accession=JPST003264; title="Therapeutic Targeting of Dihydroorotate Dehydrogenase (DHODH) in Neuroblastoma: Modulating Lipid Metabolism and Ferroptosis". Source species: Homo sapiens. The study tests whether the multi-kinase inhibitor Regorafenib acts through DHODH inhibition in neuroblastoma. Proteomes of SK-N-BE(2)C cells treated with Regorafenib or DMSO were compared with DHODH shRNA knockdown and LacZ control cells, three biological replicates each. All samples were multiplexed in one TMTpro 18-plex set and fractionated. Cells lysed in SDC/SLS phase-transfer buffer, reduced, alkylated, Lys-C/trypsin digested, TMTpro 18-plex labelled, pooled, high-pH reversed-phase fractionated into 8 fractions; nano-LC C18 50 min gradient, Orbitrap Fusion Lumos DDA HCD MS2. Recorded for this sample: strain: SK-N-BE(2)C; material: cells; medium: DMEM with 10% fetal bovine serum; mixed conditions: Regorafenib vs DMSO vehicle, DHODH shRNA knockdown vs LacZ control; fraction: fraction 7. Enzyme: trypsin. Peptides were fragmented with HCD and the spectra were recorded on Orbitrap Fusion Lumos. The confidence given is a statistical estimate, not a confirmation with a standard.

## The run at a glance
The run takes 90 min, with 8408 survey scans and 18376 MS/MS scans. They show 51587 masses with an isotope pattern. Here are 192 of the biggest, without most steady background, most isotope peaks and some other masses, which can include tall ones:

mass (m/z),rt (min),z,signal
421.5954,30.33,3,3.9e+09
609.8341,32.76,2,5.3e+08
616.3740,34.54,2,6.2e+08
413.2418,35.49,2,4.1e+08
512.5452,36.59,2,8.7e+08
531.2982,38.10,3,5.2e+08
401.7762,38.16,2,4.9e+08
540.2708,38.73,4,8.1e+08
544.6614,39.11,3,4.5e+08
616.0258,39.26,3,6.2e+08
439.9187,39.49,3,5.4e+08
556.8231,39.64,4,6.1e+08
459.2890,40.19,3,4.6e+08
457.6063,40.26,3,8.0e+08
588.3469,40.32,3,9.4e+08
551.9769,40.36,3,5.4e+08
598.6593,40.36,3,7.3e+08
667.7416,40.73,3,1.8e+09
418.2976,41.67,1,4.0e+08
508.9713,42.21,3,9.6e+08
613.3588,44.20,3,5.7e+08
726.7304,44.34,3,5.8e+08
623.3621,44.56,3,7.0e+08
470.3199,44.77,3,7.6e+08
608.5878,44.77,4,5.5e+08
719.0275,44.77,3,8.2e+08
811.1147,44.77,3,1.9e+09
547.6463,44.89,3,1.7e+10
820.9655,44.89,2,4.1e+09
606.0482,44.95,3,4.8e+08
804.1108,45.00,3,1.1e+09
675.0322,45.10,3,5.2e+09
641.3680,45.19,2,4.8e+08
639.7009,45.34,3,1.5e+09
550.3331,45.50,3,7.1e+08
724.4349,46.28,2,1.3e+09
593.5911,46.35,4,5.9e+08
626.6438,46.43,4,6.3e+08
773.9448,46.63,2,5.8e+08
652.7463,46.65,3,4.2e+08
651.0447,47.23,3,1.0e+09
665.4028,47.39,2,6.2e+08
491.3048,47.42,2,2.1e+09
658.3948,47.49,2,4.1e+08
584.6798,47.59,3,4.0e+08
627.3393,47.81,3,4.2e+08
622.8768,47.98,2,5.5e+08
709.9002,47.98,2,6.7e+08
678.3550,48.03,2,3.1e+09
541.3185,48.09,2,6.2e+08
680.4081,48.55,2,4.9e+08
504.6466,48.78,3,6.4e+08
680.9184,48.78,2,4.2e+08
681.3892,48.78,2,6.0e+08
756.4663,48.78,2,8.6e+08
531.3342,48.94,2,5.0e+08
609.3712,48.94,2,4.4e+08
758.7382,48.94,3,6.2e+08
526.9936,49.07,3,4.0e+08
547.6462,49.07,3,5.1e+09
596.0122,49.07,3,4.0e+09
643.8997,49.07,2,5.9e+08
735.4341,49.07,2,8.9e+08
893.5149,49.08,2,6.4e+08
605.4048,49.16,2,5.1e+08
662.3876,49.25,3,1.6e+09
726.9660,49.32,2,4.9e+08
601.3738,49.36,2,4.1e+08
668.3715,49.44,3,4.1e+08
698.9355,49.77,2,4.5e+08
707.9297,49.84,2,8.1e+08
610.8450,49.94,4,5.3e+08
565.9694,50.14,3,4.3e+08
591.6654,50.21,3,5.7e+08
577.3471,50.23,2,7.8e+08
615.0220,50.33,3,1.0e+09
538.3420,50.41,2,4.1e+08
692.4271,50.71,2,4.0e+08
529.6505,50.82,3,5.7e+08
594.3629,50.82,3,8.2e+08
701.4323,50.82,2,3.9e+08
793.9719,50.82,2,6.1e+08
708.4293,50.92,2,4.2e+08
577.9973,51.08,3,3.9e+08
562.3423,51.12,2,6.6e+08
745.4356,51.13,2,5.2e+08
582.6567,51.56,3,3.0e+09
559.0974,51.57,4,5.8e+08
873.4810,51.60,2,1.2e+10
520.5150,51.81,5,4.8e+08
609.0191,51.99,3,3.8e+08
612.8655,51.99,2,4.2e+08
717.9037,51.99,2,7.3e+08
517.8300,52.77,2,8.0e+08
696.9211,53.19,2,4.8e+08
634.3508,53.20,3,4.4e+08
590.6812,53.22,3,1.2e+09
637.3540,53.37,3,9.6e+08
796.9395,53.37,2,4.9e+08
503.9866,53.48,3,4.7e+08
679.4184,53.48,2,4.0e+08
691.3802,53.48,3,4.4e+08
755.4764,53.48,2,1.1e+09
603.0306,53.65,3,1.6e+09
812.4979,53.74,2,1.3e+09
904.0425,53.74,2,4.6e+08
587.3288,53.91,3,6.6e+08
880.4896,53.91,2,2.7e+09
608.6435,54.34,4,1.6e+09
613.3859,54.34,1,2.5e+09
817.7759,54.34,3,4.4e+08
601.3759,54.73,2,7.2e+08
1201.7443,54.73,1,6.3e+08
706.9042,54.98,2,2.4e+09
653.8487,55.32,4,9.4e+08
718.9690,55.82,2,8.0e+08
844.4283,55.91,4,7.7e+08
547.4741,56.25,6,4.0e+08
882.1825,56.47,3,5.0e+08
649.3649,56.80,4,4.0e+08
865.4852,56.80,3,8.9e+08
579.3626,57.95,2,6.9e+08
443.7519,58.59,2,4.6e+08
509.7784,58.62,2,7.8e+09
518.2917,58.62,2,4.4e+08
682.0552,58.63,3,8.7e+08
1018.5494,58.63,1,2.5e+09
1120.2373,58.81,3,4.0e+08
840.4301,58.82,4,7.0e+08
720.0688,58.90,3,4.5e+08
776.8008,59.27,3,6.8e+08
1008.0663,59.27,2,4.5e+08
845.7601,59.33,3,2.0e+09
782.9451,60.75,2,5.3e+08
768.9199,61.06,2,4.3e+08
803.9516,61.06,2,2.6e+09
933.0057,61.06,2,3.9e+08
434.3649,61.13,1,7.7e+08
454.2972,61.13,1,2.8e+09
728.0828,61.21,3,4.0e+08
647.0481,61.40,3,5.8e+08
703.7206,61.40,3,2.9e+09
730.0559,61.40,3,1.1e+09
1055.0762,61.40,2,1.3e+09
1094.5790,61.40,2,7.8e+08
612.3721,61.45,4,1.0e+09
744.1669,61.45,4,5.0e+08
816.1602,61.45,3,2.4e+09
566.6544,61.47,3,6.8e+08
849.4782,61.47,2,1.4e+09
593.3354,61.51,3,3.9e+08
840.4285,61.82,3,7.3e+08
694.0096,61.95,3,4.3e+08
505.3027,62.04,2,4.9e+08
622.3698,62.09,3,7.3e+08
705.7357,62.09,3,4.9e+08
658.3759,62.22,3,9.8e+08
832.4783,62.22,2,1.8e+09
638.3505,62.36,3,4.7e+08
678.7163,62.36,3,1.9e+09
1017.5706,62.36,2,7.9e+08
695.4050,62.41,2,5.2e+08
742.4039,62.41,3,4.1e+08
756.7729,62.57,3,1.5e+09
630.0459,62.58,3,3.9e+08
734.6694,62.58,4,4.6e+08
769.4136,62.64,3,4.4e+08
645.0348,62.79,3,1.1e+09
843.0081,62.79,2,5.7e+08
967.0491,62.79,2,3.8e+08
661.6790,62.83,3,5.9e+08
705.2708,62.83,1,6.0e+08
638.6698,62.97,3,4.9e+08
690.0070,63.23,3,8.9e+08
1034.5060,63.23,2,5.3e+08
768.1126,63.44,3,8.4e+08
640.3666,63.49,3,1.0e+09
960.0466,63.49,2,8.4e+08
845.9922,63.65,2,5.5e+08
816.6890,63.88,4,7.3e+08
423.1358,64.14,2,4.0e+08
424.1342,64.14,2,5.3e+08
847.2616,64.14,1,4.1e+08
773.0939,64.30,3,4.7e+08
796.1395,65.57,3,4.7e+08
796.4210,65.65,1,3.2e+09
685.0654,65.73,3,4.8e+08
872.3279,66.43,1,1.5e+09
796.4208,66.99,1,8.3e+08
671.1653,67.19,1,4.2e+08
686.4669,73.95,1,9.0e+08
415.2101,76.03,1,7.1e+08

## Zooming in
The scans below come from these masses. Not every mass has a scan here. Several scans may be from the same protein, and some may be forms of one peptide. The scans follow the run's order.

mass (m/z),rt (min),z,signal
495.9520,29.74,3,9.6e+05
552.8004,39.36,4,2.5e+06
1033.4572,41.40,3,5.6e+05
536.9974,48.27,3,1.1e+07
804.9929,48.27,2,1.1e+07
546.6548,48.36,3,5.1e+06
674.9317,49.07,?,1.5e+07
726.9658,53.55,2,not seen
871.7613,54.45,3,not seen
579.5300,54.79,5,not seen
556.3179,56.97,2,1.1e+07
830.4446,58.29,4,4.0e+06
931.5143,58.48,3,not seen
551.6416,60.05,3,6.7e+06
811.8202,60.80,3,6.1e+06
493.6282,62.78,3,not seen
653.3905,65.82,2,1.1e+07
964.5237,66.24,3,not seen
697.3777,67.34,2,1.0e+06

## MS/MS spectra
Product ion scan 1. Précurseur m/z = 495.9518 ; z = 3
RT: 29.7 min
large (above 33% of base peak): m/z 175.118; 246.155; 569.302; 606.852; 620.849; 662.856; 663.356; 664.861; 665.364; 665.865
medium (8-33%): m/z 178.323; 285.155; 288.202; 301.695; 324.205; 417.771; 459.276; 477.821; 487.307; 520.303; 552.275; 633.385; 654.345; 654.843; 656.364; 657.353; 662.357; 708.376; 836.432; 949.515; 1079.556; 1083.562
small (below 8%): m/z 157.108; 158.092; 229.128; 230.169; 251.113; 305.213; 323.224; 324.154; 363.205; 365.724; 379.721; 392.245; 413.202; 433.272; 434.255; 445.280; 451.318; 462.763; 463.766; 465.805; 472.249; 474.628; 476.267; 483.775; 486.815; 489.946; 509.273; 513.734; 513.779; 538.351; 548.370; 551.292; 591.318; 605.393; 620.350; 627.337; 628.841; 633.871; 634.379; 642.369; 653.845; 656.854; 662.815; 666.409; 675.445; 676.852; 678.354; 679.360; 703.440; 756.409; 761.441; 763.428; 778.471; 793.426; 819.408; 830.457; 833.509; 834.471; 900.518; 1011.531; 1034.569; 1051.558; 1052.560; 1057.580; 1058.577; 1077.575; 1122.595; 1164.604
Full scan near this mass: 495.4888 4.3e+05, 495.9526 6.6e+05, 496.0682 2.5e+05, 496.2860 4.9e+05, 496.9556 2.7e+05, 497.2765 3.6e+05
Peak labels: y1-H2O at 157.11, y1-NH3 at 158.09, y1 at 175.12, y2-NH3 at 229.13, y2 at 246.16, y5²⁺ at 285.16, cleaved tag at 305.21, internal PPE at 324.15, y6²⁺ at 363.21, b1 at 392.25, b5²⁺ at 459.28, y4 at 472.25, y8²⁺ at 483.78, p-H2O³⁺ at 489.95, b2 at 520.30, y5-H2O at 551.29, y5-NH3 at 552.28, y5 at 569.30, a3 at 605.39, b8²⁺ at 620.85, b3 at 633.39, b9²⁺ at 656.36, y6-NH3 at 708.38, b4 at 761.44, y7-NH3 at 836.43, b5-NH3 at 900.52, y8-NH3 at 949.52, y9-NH3 at 1077.58
Match: [+304.2071]-SQLQRPPEAR - 0.99
Source protein: Ubiquitin carboxyl-terminal hydrolase 40 (USP40, Q9NVE5)

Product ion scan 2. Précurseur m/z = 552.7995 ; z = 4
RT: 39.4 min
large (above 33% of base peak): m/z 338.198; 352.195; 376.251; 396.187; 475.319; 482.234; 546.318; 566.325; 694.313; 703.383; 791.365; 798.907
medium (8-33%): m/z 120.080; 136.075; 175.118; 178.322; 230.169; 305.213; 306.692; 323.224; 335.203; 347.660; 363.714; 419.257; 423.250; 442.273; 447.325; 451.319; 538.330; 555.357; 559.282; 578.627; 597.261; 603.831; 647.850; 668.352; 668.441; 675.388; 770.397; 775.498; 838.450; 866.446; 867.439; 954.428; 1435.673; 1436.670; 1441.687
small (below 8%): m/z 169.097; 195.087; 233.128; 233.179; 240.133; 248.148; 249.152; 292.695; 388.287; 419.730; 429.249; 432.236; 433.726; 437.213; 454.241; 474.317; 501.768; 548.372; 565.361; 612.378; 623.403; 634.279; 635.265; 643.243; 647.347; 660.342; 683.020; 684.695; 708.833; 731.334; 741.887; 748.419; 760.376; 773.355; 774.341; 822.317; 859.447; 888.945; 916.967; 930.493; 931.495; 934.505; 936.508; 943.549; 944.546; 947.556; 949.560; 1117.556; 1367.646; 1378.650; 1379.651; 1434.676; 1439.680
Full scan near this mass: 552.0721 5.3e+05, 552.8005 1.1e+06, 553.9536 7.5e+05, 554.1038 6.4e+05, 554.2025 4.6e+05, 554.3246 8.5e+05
Peak labels: imm(F) at 120.08, cleaved tag at 305.21, b3²⁺ at 306.69, b4²⁺ at 335.20, b5²⁺ at 363.71, b1 at 376.25, a2 at 447.33, y1 at 451.32, b2 at 475.32, b7²⁺ at 501.77, y6²⁺ at 546.32, b8²⁺ at 559.28, y2 at 565.36, y12³⁺ at 578.63, y7²⁺ at 603.83, b3 at 612.38, y8²⁺ at 668.35, b10-NH3²⁺ at 708.83, y9²⁺ at 741.89, y10²⁺ at 770.40, y4 at 775.50, y11²⁺ at 798.91, y12²⁺ at 867.44, y13²⁺ at 916.97, b8 at 1117.56
Match: [+304.2071]-AVHGGFEDC[+57.0215]RPLNK[+304.2071] - 0.99
Source protein: Histone-lysine N-methyltransferase 2C (KMT2C, Q8NEZ4)

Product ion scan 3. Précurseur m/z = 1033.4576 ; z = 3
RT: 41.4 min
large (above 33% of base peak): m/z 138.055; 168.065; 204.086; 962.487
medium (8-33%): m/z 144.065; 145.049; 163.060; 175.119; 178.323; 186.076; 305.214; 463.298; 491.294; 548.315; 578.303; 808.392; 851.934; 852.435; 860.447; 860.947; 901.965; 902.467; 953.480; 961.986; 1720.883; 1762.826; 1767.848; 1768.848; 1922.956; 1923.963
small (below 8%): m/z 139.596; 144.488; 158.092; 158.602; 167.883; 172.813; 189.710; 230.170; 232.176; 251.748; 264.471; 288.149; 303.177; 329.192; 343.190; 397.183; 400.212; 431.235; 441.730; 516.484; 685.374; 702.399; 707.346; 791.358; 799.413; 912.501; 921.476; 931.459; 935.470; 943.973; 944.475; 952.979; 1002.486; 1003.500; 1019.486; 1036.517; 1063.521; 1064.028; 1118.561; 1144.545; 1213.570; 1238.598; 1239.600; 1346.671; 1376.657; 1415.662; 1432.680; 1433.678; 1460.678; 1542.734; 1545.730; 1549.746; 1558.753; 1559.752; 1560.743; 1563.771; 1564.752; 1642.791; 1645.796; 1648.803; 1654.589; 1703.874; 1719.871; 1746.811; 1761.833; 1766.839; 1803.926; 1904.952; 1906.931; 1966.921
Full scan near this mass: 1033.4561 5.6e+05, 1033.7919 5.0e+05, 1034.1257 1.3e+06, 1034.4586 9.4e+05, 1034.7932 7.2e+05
Peak labels: oxonium HexNAc fragment at 138.06, oxonium HexNAc fragment at 144.07, y1-NH3 at 158.09, oxonium HexNAc-2H2O at 168.07, y1 at 175.12, oxonium HexNAc-H2O at 186.08, oxonium HexNAc at 204.09, y2 at 303.18, cleaved tag at 305.21, b3²⁺ at 343.19, b4²⁺ at 400.21, y3 at 431.24, a1 at 463.30, b1 at 491.29, b2 at 548.32, y4 at 578.30, b3 at 685.37, y5 at 707.35, b4 at 799.41, y6 at 808.39, Y0²⁺ at 860.45, Y0²⁺ iso1 at 860.95, b5 at 912.50, y7 at 921.48, Y1²⁺ at 961.99, Y2²⁺ at 1063.52, Y2²⁺ iso1 at 1064.03, Y3²⁺ at 1144.55, Y0 at 1719.87, Y0 iso1 at 1720.88, Y1 at 1922.96, Y1 iso1 at 1923.96
Match: [+304.2071]-WGHN[+1378.4757]ITEFQQR - 0.90
Source protein: ERO1-like protein alpha (ERO1A, Q96HE7)

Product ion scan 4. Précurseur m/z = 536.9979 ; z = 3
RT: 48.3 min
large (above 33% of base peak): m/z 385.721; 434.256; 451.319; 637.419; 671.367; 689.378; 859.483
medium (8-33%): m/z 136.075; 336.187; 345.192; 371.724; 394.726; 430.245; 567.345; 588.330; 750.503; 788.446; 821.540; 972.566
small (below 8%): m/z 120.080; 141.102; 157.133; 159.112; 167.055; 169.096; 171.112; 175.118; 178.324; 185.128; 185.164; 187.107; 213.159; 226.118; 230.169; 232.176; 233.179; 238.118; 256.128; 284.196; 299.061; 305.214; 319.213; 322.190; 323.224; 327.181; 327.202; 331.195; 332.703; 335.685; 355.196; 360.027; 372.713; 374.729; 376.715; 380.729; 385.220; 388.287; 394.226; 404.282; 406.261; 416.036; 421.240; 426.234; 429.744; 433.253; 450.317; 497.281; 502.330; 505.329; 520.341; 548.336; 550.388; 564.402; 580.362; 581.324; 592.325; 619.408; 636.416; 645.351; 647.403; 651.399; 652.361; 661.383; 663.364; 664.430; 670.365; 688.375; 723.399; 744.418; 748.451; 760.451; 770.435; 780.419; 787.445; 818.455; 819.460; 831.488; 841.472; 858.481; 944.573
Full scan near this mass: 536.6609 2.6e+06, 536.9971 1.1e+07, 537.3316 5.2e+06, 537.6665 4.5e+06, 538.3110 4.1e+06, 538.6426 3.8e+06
Peak labels: internal AL-CO at 157.13, internal VS-CO at 159.11, internal VS-H2O at 169.10, internal VA at 171.11, internal AL at 185.13, internal LV-CO at 185.16, internal VS at 187.11, internal LV at 213.16, internal PGT-H2O at 238.12, internal PGT at 256.13, internal VAL at 284.20, cleaved tag at 305.21, y3²⁺ at 319.21, internal PGTV at 355.20, a1 at 406.26, internal PGTVA at 426.23, b1 at 434.26, y1 at 451.32, y7-H2O²⁺ at 502.33, y2-H2O at 520.34, b3 at 588.33, y3-H2O at 619.41, y3 at 637.42, a4 at 661.38, b4-H2O at 671.37, b4 at 689.38, y4 at 750.50, a5 at 760.45, b5-H2O at 770.44, b5 at 788.45, y5 at 821.54, a6 at 831.49, b6-H2O at 841.47, b6 at 859.48, a7 at 944.57, b7 at 972.57
Match: [+304.2071]-EPGTVALVSK[+304.2071] - 0.99
Source protein: GrpE protein homolog 1, mitochondrial (GRPEL1, Q9HAV7)

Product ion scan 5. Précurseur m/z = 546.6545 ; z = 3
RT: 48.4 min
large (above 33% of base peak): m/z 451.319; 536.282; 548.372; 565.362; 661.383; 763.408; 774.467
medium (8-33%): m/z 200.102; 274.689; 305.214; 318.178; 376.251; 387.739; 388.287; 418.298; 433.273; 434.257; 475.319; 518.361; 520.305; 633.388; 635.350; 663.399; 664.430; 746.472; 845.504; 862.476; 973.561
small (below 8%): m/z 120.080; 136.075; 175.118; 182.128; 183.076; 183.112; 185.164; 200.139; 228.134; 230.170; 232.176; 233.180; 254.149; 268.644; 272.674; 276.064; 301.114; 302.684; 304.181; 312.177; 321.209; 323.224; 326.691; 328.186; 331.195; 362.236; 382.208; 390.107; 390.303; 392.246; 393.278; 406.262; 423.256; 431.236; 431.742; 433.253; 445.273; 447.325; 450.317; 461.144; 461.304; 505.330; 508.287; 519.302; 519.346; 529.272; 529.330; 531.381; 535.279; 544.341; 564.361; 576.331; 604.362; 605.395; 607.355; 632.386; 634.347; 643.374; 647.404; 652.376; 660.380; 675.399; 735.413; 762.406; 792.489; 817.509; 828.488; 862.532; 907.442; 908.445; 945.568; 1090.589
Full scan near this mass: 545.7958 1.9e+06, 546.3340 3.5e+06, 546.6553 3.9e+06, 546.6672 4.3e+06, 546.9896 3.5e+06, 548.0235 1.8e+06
Peak labels: y2²⁺ at 274.69, cleaved tag at 305.21, internal VLD at 328.19, b1 at 376.25, y1 at 451.32, a2 at 508.29, b2 at 536.28, y2 at 548.37, a3 at 607.36, b3 at 635.35, y3 at 663.40, a4 at 735.41, b4 at 763.41, b5 at 862.48, b7 at 1090.59
Match: [+304.2071]-AC[+57.0215]VQVLDPK[+304.2071] - 0.99
Source protein: Chitinase domain-containing protein 1 (CHID1, Q9BWS9)

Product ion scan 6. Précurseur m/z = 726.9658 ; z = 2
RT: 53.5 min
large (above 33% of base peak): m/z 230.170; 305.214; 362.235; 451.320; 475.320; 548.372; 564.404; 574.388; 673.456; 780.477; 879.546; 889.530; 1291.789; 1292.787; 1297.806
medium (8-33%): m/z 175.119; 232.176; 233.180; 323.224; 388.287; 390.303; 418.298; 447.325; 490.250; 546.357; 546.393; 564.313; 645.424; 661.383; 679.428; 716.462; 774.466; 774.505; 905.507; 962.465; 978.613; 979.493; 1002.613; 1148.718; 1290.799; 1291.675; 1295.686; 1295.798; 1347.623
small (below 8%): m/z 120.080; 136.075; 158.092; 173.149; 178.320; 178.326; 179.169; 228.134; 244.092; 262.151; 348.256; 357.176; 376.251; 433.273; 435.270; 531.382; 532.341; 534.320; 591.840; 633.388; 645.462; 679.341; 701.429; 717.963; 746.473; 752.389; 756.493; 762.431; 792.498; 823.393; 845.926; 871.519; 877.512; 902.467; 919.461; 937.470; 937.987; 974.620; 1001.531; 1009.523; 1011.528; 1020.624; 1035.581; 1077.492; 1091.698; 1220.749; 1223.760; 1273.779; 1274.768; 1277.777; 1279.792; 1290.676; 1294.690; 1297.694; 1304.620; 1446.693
Peak labels: cleaved tag at 305.21, b1 at 362.24, a2 at 447.33, y1 at 451.32, b2 at 475.32, y7²⁺ at 546.36, a3 at 546.39, y2 at 564.40, b3 at 574.39, a4 at 645.46, b4 at 673.46, y3 at 679.43, p-H2O²⁺ at 717.96, b5-H2O at 756.49, b5 at 774.51, y4 at 780.48, b6-H2O at 871.52, y5 at 879.55, b6 at 889.53, a7 at 974.62, y6 at 978.61, b7 at 1002.61, y7 at 1091.70
Match: [+304.2071]-GLVVTDLK[+304.2071] - 0.99
Source protein: Chitinase domain-containing protein 1 (CHID1, Q9BWS9)

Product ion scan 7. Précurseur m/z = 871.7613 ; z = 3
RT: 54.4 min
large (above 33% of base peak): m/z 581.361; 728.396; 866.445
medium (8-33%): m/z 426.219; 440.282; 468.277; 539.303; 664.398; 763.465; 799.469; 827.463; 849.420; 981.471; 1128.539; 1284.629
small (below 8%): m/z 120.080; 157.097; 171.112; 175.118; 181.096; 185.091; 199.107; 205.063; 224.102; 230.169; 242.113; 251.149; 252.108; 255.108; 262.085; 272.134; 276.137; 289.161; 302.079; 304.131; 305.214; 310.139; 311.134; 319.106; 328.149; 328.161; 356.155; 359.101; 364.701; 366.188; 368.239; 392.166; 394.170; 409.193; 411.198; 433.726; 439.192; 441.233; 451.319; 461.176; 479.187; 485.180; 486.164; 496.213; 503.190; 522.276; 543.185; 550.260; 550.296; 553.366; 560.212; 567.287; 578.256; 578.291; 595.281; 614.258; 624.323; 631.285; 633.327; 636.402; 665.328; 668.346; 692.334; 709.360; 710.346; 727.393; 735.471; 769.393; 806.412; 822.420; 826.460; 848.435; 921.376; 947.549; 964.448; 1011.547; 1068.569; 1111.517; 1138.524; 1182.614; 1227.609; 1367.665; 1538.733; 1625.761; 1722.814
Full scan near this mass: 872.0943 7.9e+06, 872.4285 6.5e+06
Peak labels: imm(F) at 120.08, internal GV at 157.10, internal PT-CO at 171.11, y1 at 175.12, internal PT-H2O at 181.10, internal PS at 185.09, internal PT at 199.11, internal M[+15.9949]G at 205.06, internal PSG-H2O at 224.10, internal PSG at 242.11, internal IH at 251.15, internal HN at 252.11, internal NM[+15.9949] at 262.09, y2-NH3 at 272.13, y2 at 289.16, internal M[+15.9949]GV at 304.13, cleaved tag at 305.21, internal PTE-H2O at 310.14, internal GNM[+15.9949] at 319.11, internal PTE at 328.15, internal PSGN at 356.16, y3-NH3 at 409.19, y3 at 426.22, y7²⁺ at 433.73, a1 at 440.28, internal PTEI at 441.23, b1 at 468.28, internal PSGNM[+15.9949] at 503.19, y4-NH3 at 522.28, y4 at 539.30, a2 at 553.37, internal PSGNM[+15.9949]G at 560.21, internal PTEIH at 578.29, b2 at 581.36, b3-CH4SO at 664.40, y5 at 668.35, internal PTEIHN at 692.33, b3 at 728.40, b4-CH4SO at 763.47, y6 at 769.39, a4 at 799.47, b4 at 827.46, y7-H2O at 848.44, y7-NH3 at 849.42, y7 at 866.45, b6-CH4SO at 947.55, y8-NH3 at 964.45, y8 at 981.47, b6 at 1011.55, b7 at 1068.57, y9-NH3 at 1111.52, y9 at 1128.54, b8 at 1182.61, y10 at 1227.61, y11 at 1284.63, y12-CH4SO at 1367.67, y14-CH4SO at 1538.73, y15-CH4SO at 1625.76, y16-CH4SO at 1722.81
Match: [+304.2071]-YIM[+15.9949]VPSGNM[+15.9949]GVFDPTEIHNR - 0.99
Source protein: Protein cornichon homolog 4 (CNIH4, Q9P003)

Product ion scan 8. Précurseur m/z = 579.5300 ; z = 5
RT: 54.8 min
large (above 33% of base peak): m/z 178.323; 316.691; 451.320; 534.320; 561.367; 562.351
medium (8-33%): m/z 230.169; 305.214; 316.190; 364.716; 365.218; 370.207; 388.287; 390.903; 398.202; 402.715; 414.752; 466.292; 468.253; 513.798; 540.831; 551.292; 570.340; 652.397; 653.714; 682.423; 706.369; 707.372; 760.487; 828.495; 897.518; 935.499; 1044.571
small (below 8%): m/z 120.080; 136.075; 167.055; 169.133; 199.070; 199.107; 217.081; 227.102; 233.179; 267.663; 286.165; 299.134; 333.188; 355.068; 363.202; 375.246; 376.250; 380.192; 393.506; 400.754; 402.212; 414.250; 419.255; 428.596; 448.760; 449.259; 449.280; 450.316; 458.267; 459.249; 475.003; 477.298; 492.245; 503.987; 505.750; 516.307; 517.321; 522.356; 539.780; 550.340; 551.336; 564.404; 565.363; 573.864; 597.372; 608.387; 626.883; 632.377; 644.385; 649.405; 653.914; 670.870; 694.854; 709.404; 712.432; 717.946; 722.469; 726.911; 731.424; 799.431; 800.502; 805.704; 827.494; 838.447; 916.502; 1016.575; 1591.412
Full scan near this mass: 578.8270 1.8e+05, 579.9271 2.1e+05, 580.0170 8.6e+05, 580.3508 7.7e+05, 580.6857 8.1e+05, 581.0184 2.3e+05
Peak labels: cleaved tag at 305.21, b1 at 376.25, internal HEL at 380.19, b6²⁺ at 449.28, y1 at 451.32, y5-H2O²⁺ at 459.25, y5²⁺ at 468.25, b7²⁺ at 513.80, y2-H2O at 562.35, b8²⁺ at 570.34, b9²⁺ at 626.88, b12³⁺ at 653.71, y3 at 709.40, b5 at 760.49, y4 at 838.45, y5 at 935.50
Match: [+304.2071]-ALTVAHELLC[+57.0215]NK[+304.2071]PEEEK[+304.2071] - 0.99
Source protein: CCAAT/enhancer-binding protein zeta (CEBPZ, Q03701)

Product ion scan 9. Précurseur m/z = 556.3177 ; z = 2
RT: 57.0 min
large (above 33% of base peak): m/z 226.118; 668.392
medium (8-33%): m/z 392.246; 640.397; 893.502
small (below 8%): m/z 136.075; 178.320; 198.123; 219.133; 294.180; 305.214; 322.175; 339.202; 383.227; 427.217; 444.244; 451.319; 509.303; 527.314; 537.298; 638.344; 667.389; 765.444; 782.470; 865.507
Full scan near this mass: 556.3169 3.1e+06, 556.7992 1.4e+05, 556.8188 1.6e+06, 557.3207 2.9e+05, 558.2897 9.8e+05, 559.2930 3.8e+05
Peak labels: imm(Y) at 136.08, internal PQ-CO at 198.12, y2 at 219.13, internal PQ at 226.12, cleaved tag at 305.21, internal LPQ at 339.20, b1 at 392.25, y4-NH3 at 427.22, y4 at 444.24, a2 at 527.31, b2-H2O at 537.30, a3 at 640.40, b3 at 668.39, b4 at 765.44, a5 at 865.51, b5 at 893.50
Match: [+304.2071]-SYLPQIS - 0.90
Source protein: MYG1 exonuclease (MYG1, Q9HB07)

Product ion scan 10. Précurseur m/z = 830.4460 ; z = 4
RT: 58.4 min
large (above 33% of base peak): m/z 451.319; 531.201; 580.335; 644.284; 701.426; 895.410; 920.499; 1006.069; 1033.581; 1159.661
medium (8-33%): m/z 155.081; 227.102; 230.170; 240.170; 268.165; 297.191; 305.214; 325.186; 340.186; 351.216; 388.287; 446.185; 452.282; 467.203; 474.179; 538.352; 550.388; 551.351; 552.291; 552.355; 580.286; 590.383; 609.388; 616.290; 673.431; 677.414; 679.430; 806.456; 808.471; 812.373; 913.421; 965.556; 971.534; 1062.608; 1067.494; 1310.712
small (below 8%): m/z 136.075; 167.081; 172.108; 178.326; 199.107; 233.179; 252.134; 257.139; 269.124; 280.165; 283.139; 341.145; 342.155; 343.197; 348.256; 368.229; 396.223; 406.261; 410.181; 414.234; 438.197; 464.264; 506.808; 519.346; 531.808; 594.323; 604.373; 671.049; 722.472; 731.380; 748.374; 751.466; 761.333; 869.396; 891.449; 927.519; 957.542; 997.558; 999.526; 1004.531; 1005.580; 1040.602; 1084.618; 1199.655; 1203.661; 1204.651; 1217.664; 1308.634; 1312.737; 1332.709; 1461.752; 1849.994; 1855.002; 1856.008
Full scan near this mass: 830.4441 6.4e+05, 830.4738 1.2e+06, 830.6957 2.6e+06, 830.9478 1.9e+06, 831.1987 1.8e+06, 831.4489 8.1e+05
Peak labels: imm(Y) at 136.08, internal GIP at 268.17, internal PGN at 269.12, internal GAPG at 283.14, cleaved tag at 305.21, internal PGIG at 325.19, internal PEL at 340.19, internal FHG at 342.16, y4-NH3²⁺ at 396.22, b3-CH4SO at 410.18, a3 at 446.19, y1 at 451.32, b4-CH4SO at 467.20, b3 at 474.18, b4 at 531.20, y2 at 550.39, b5-CH4SO at 580.29, internal GNK[+304.2071] at 604.37, a5 at 616.29, b5 at 644.28, y12³⁺ at 671.05, y3 at 679.43, internal PGNK[+304.2071] at 701.43, b7-CH4SO at 748.37, internal PELYEE at 761.33, y4 at 808.47, b7 at 812.37, b8-H2O at 895.41, b8 at 913.42, internal PGNK[+304.2071]PE at 927.52, y11²⁺ at 957.54, y5 at 971.53, y12-NH3²⁺ at 997.56, y12²⁺ at 1006.07, b10 at 1067.49, y6 at 1084.62, b13 at 1308.63, y8 at 1310.71
Match: [+42.0106]-M[+15.9949]FHGIPATPGIGAPGNK[+304.2071]PELYEEVK[+304.2071] - 0.99
Source protein: Vacuolar protein sorting-associated protein 28 homolog (VPS28, Q9UK41)

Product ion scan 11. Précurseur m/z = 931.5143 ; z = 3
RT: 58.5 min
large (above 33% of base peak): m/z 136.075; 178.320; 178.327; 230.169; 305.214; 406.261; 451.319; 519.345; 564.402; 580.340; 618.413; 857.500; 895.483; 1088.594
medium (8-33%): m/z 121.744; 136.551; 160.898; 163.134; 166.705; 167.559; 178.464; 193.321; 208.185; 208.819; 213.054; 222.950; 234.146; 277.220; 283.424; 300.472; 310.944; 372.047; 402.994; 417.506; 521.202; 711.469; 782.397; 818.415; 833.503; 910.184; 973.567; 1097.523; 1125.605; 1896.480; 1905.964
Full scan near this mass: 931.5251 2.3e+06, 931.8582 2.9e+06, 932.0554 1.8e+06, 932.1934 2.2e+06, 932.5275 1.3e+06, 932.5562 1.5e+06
Peak labels: imm(Y) at 136.08, cleaved tag at 305.21, b1 at 406.26, y1 at 451.32, b2 at 519.35, y2 at 564.40, b3 at 618.41, y3 at 711.47, b5 at 833.50, p-CH4SO³⁺ at 910.18, y5 at 973.57, y6 at 1088.59, b7 at 1125.61
Match: [+304.2071]-TIVTNEYM[+15.9949]K[+304.2071]DDFFIK[+304.2071] - 0.99
Source protein: Phosphatidylinositol transfer protein beta isoform (PITPNB, P48739)

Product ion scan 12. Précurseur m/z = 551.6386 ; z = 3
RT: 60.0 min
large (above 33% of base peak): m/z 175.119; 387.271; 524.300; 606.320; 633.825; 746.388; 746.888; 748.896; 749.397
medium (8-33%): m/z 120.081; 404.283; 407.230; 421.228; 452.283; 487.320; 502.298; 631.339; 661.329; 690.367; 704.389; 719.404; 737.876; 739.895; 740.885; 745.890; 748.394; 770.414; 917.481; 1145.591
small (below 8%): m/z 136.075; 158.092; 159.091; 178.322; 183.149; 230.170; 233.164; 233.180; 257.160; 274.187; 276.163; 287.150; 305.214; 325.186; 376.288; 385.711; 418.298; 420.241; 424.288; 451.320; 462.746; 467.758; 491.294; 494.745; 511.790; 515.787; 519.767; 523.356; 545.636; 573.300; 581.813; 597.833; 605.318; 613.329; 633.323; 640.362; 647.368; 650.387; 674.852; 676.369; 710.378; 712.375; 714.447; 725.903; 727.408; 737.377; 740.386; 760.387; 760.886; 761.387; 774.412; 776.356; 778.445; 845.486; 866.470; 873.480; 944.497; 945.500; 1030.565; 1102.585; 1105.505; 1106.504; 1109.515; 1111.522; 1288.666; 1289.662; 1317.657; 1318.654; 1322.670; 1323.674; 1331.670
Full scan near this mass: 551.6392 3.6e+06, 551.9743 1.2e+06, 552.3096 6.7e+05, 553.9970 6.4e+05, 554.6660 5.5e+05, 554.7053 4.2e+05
Peak labels: imm(F) at 120.08, y1-NH3 at 158.09, imm(W) at 159.09, y1 at 175.12, y2-NH3 at 257.16, y2 at 274.19, cleaved tag at 305.21, y6-NH3²⁺ at 385.71, y3 at 387.27, y7²⁺ at 467.76, b1 at 491.29, y4 at 502.30, b5²⁺ at 511.79, y8-NH3²⁺ at 515.79, y8²⁺ at 524.30, p-H2O³⁺ at 545.64, y9-NH3²⁺ at 573.30, y9²⁺ at 581.81, b2 at 606.32, y5-H2O at 613.33, y5 at 631.34, b7²⁺ at 633.83, b8²⁺ at 690.37, b3 at 719.40, b9²⁺ at 739.90, y6-NH3 at 770.41, b4 at 866.47, y7-NH3 at 917.48, y8-NH3 at 1030.57, y9-NH3 at 1145.59
Match: [+304.2071]-WDLFREDLVR - 0.99
Source protein: Protein O-glucosyltransferase 1 (POGLUT1, Q8NBL1)

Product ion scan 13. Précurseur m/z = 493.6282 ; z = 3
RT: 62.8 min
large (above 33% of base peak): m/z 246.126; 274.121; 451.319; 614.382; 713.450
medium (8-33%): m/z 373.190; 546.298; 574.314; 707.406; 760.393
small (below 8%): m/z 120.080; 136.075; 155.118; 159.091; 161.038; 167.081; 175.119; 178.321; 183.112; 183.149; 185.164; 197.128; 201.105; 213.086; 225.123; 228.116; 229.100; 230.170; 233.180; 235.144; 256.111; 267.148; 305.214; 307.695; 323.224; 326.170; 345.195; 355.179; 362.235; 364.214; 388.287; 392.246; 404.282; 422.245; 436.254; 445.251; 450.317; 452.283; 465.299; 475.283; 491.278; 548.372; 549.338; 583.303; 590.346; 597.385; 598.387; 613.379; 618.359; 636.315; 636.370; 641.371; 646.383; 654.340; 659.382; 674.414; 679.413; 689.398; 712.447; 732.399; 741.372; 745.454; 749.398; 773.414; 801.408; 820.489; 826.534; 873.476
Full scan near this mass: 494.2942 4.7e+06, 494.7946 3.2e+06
Peak labels: y1 at 175.12, cleaved tag at 305.21, b1 at 436.25, y4 at 445.25, y5 at 546.30, b2 at 549.34, b3-H2O at 618.36, b3 at 636.37, y6-H2O at 641.37, y6 at 659.38, a4 at 679.41, b4-H2O at 689.40, b4 at 707.41, b5 at 820.49
Match: [+304.2071]-MLSALLTGVNR - 0.90
Source protein: CCAAT/enhancer-binding protein zeta (CEBPZ, Q03701)

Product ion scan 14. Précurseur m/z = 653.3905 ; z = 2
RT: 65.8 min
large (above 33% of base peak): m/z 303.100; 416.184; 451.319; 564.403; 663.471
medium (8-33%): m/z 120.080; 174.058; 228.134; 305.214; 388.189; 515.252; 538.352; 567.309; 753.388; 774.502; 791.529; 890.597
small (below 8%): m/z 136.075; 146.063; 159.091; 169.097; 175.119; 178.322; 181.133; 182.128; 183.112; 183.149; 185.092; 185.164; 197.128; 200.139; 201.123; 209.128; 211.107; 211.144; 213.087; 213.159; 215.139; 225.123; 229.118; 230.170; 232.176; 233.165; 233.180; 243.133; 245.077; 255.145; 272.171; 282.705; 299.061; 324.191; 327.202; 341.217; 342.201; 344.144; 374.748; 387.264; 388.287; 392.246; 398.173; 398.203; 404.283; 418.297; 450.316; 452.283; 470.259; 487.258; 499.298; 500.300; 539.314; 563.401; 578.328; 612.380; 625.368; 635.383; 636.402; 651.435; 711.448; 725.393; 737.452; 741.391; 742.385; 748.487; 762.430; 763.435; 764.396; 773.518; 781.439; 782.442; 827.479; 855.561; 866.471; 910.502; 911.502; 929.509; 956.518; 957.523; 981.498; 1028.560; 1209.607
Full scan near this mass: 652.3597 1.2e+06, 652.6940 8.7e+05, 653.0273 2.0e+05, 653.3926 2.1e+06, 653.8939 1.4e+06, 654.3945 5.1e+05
Peak labels: a1 at 146.06, b1 at 174.06, internal LV-CO at 185.16, internal VQ-CO at 200.14, internal LV at 213.16, internal EL-CO at 215.14, internal EL-H2O at 225.12, internal VQ at 228.13, internal EL at 243.13, b2 at 303.10, cleaved tag at 305.21, internal ELV-H2O at 324.19, internal VQV at 327.20, internal LVQ at 341.22, internal ELV at 342.20, a3 at 388.19, b3-H2O at 398.17, b3 at 416.18, y1 at 451.32, internal ELVQ at 470.26, a4 at 487.26, b4 at 515.25, y2 at 564.40, y3 at 663.47, b6 at 742.39, y4-H2O at 773.52, y4-NH3 at 774.50, y4 at 791.53, y5 at 890.60
Match: [+42.0106]-MELVQVLK[+304.2071] - 0.99
Source protein: NADH dehydrogenase [ubiquinone] 1 alpha subcomplex subunit 12 (NDUFA12, Q9UI09)

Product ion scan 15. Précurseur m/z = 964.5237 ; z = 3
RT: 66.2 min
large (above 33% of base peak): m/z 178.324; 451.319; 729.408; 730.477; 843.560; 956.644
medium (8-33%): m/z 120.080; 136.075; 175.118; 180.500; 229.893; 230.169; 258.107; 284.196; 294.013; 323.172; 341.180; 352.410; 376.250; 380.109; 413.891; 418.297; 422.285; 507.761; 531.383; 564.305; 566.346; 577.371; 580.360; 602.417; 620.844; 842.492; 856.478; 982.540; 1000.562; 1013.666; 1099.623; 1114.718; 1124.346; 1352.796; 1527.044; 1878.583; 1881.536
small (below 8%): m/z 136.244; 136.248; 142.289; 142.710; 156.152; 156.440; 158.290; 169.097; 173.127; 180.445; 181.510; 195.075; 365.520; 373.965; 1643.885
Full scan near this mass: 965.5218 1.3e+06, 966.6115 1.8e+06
Peak labels: imm(Y) at 136.08, internal LLG at 284.20, b1 at 418.30, y1 at 451.32, b2 at 531.38, y2 at 566.35, b3 at 602.42, y3 at 729.41, b4 at 730.48, y4 at 842.49, b5 at 843.56, b6 at 956.64, y6 at 1000.56, b7 at 1013.67, y7 at 1099.62, b8 at 1114.72, b13-H2O at 1643.89
Match: [+304.2071]-LLAQLLGTSEEDSMVGTLYDK[+304.2071] - 0.99
Source protein: MYG1 exonuclease (MYG1, Q9HB07)

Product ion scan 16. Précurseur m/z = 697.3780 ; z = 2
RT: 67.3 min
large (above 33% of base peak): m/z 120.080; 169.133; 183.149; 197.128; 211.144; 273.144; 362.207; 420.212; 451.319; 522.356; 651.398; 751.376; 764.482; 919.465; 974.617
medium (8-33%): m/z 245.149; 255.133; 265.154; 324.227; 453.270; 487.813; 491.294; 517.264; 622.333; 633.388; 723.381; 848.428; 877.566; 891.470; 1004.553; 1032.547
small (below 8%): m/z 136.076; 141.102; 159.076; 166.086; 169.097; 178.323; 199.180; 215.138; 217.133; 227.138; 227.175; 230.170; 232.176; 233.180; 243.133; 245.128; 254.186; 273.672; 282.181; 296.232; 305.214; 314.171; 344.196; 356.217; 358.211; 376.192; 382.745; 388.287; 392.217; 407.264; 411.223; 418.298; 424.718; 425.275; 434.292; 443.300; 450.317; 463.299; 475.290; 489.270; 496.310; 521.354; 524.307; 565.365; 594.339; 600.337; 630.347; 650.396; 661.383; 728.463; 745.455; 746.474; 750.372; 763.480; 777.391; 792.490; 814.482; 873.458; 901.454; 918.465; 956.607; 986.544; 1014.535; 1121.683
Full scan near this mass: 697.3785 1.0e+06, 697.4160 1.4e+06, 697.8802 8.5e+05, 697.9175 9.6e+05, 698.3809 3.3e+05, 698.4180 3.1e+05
Peak labels: imm(F) at 120.08, y1 at 166.09, y2 at 265.15, internal PAI at 282.18, cleaved tag at 305.21, y3-H2O at 344.20, y3 at 362.21, internal EPAI at 411.22, a1 at 463.30, y4 at 475.29, b1 at 491.29, a2 at 594.34, b2 at 622.33, a3 at 723.38, b3 at 751.38, b4 at 848.43, a5 at 891.47, b5-H2O at 901.45, b5 at 919.47, a6 at 1004.55, b6-H2O at 1014.54, b6 at 1032.55
Match: [+304.2071]-WMEPAIPVF - 0.99
Source protein: Protein O-glucosyltransferase 1 (POGLUT1, Q8NBL1)

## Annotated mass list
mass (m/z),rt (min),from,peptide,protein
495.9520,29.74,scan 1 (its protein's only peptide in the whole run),[+304.2071]-SQLQRPPEAR,USP40 (rests on one peptide)
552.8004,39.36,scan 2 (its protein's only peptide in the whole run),[+304.2071]-AVHGGFEDC[+57.0215]RPLNK[+304.2071],KMT2C (rests on one peptide)
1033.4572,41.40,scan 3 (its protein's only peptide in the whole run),[+304.2071]-WGHN[+1378.4757]ITEFQQR,ERO1A (rests on one peptide)
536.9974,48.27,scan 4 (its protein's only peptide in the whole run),[+304.2071]-EPGTVALVSK[+304.2071],GRPEL1 (rests on one peptide)
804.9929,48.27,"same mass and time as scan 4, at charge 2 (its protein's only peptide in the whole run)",[+304.2071]-EPGTVALVSK[+304.2071],GRPEL1 (rests on one peptide)
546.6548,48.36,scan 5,[+304.2071]-AC[+57.0215]VQVLDPK[+304.2071],CHID1
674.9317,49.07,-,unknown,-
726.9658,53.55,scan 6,[+304.2071]-GLVVTDLK[+304.2071],CHID1
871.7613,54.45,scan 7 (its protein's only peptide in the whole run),[+304.2071]-YIM[+15.9949]VPSGNM[+15.9949]GVFDPTEIHNR,CNIH4 (rests on one peptide)
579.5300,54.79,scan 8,[+304.2071]-ALTVAHELLC[+57.0215]NK[+304.2071]PEEEK[+304.2071],CEBPZ
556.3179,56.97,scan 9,[+304.2071]-SYLPQIS,MYG1
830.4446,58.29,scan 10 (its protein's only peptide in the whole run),[+42.0106]-M[+15.9949]FHGIPATPGIGAPGNK[+304.2071]PELYEEVK[+304.2071],VPS28 (rests on one peptide)
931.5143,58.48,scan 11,[+304.2071]-TIVTNEYM[+15.9949]K[+304.2071]DDFFIK[+304.2071],PITPNB
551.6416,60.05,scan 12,[+304.2071]-WDLFREDLVR,POGLUT1
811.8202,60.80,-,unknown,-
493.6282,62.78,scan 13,[+304.2071]-MLSALLTGVNR,CEBPZ
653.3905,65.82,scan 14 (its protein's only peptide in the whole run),[+42.0106]-MELVQVLK[+304.2071],NDUFA12 (rests on one peptide)
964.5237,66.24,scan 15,[+304.2071]-LLAQLLGTSEEDSMVGTLYDK[+304.2071],MYG1
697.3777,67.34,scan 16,[+304.2071]-WMEPAIPVF,POGLUT1

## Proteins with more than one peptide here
- Scans 5 and 6: 2 peptides of Chitinase domain-containing protein 1 (CHID1, Q9BWS9). These scans cover residues 49-56 and 280-288 of its 393 residues.
- Scans 8 and 13: 2 peptides of CCAAT/enhancer-binding protein zeta (CEBPZ, Q03701). These scans cover residues 365-381 and 482-492 of its 1054 residues.
- Scans 9 and 15: 2 peptides of MYG1 exonuclease (MYG1, Q9HB07). These scans cover residues 143-163 and 370-376 of its 376 residues.
- Scans 12 and 16: 2 peptides of Protein O-glucosyltransferase 1 (POGLUT1, Q8NBL1). These scans cover residues 140-148 and 184-193 of its 392 residues.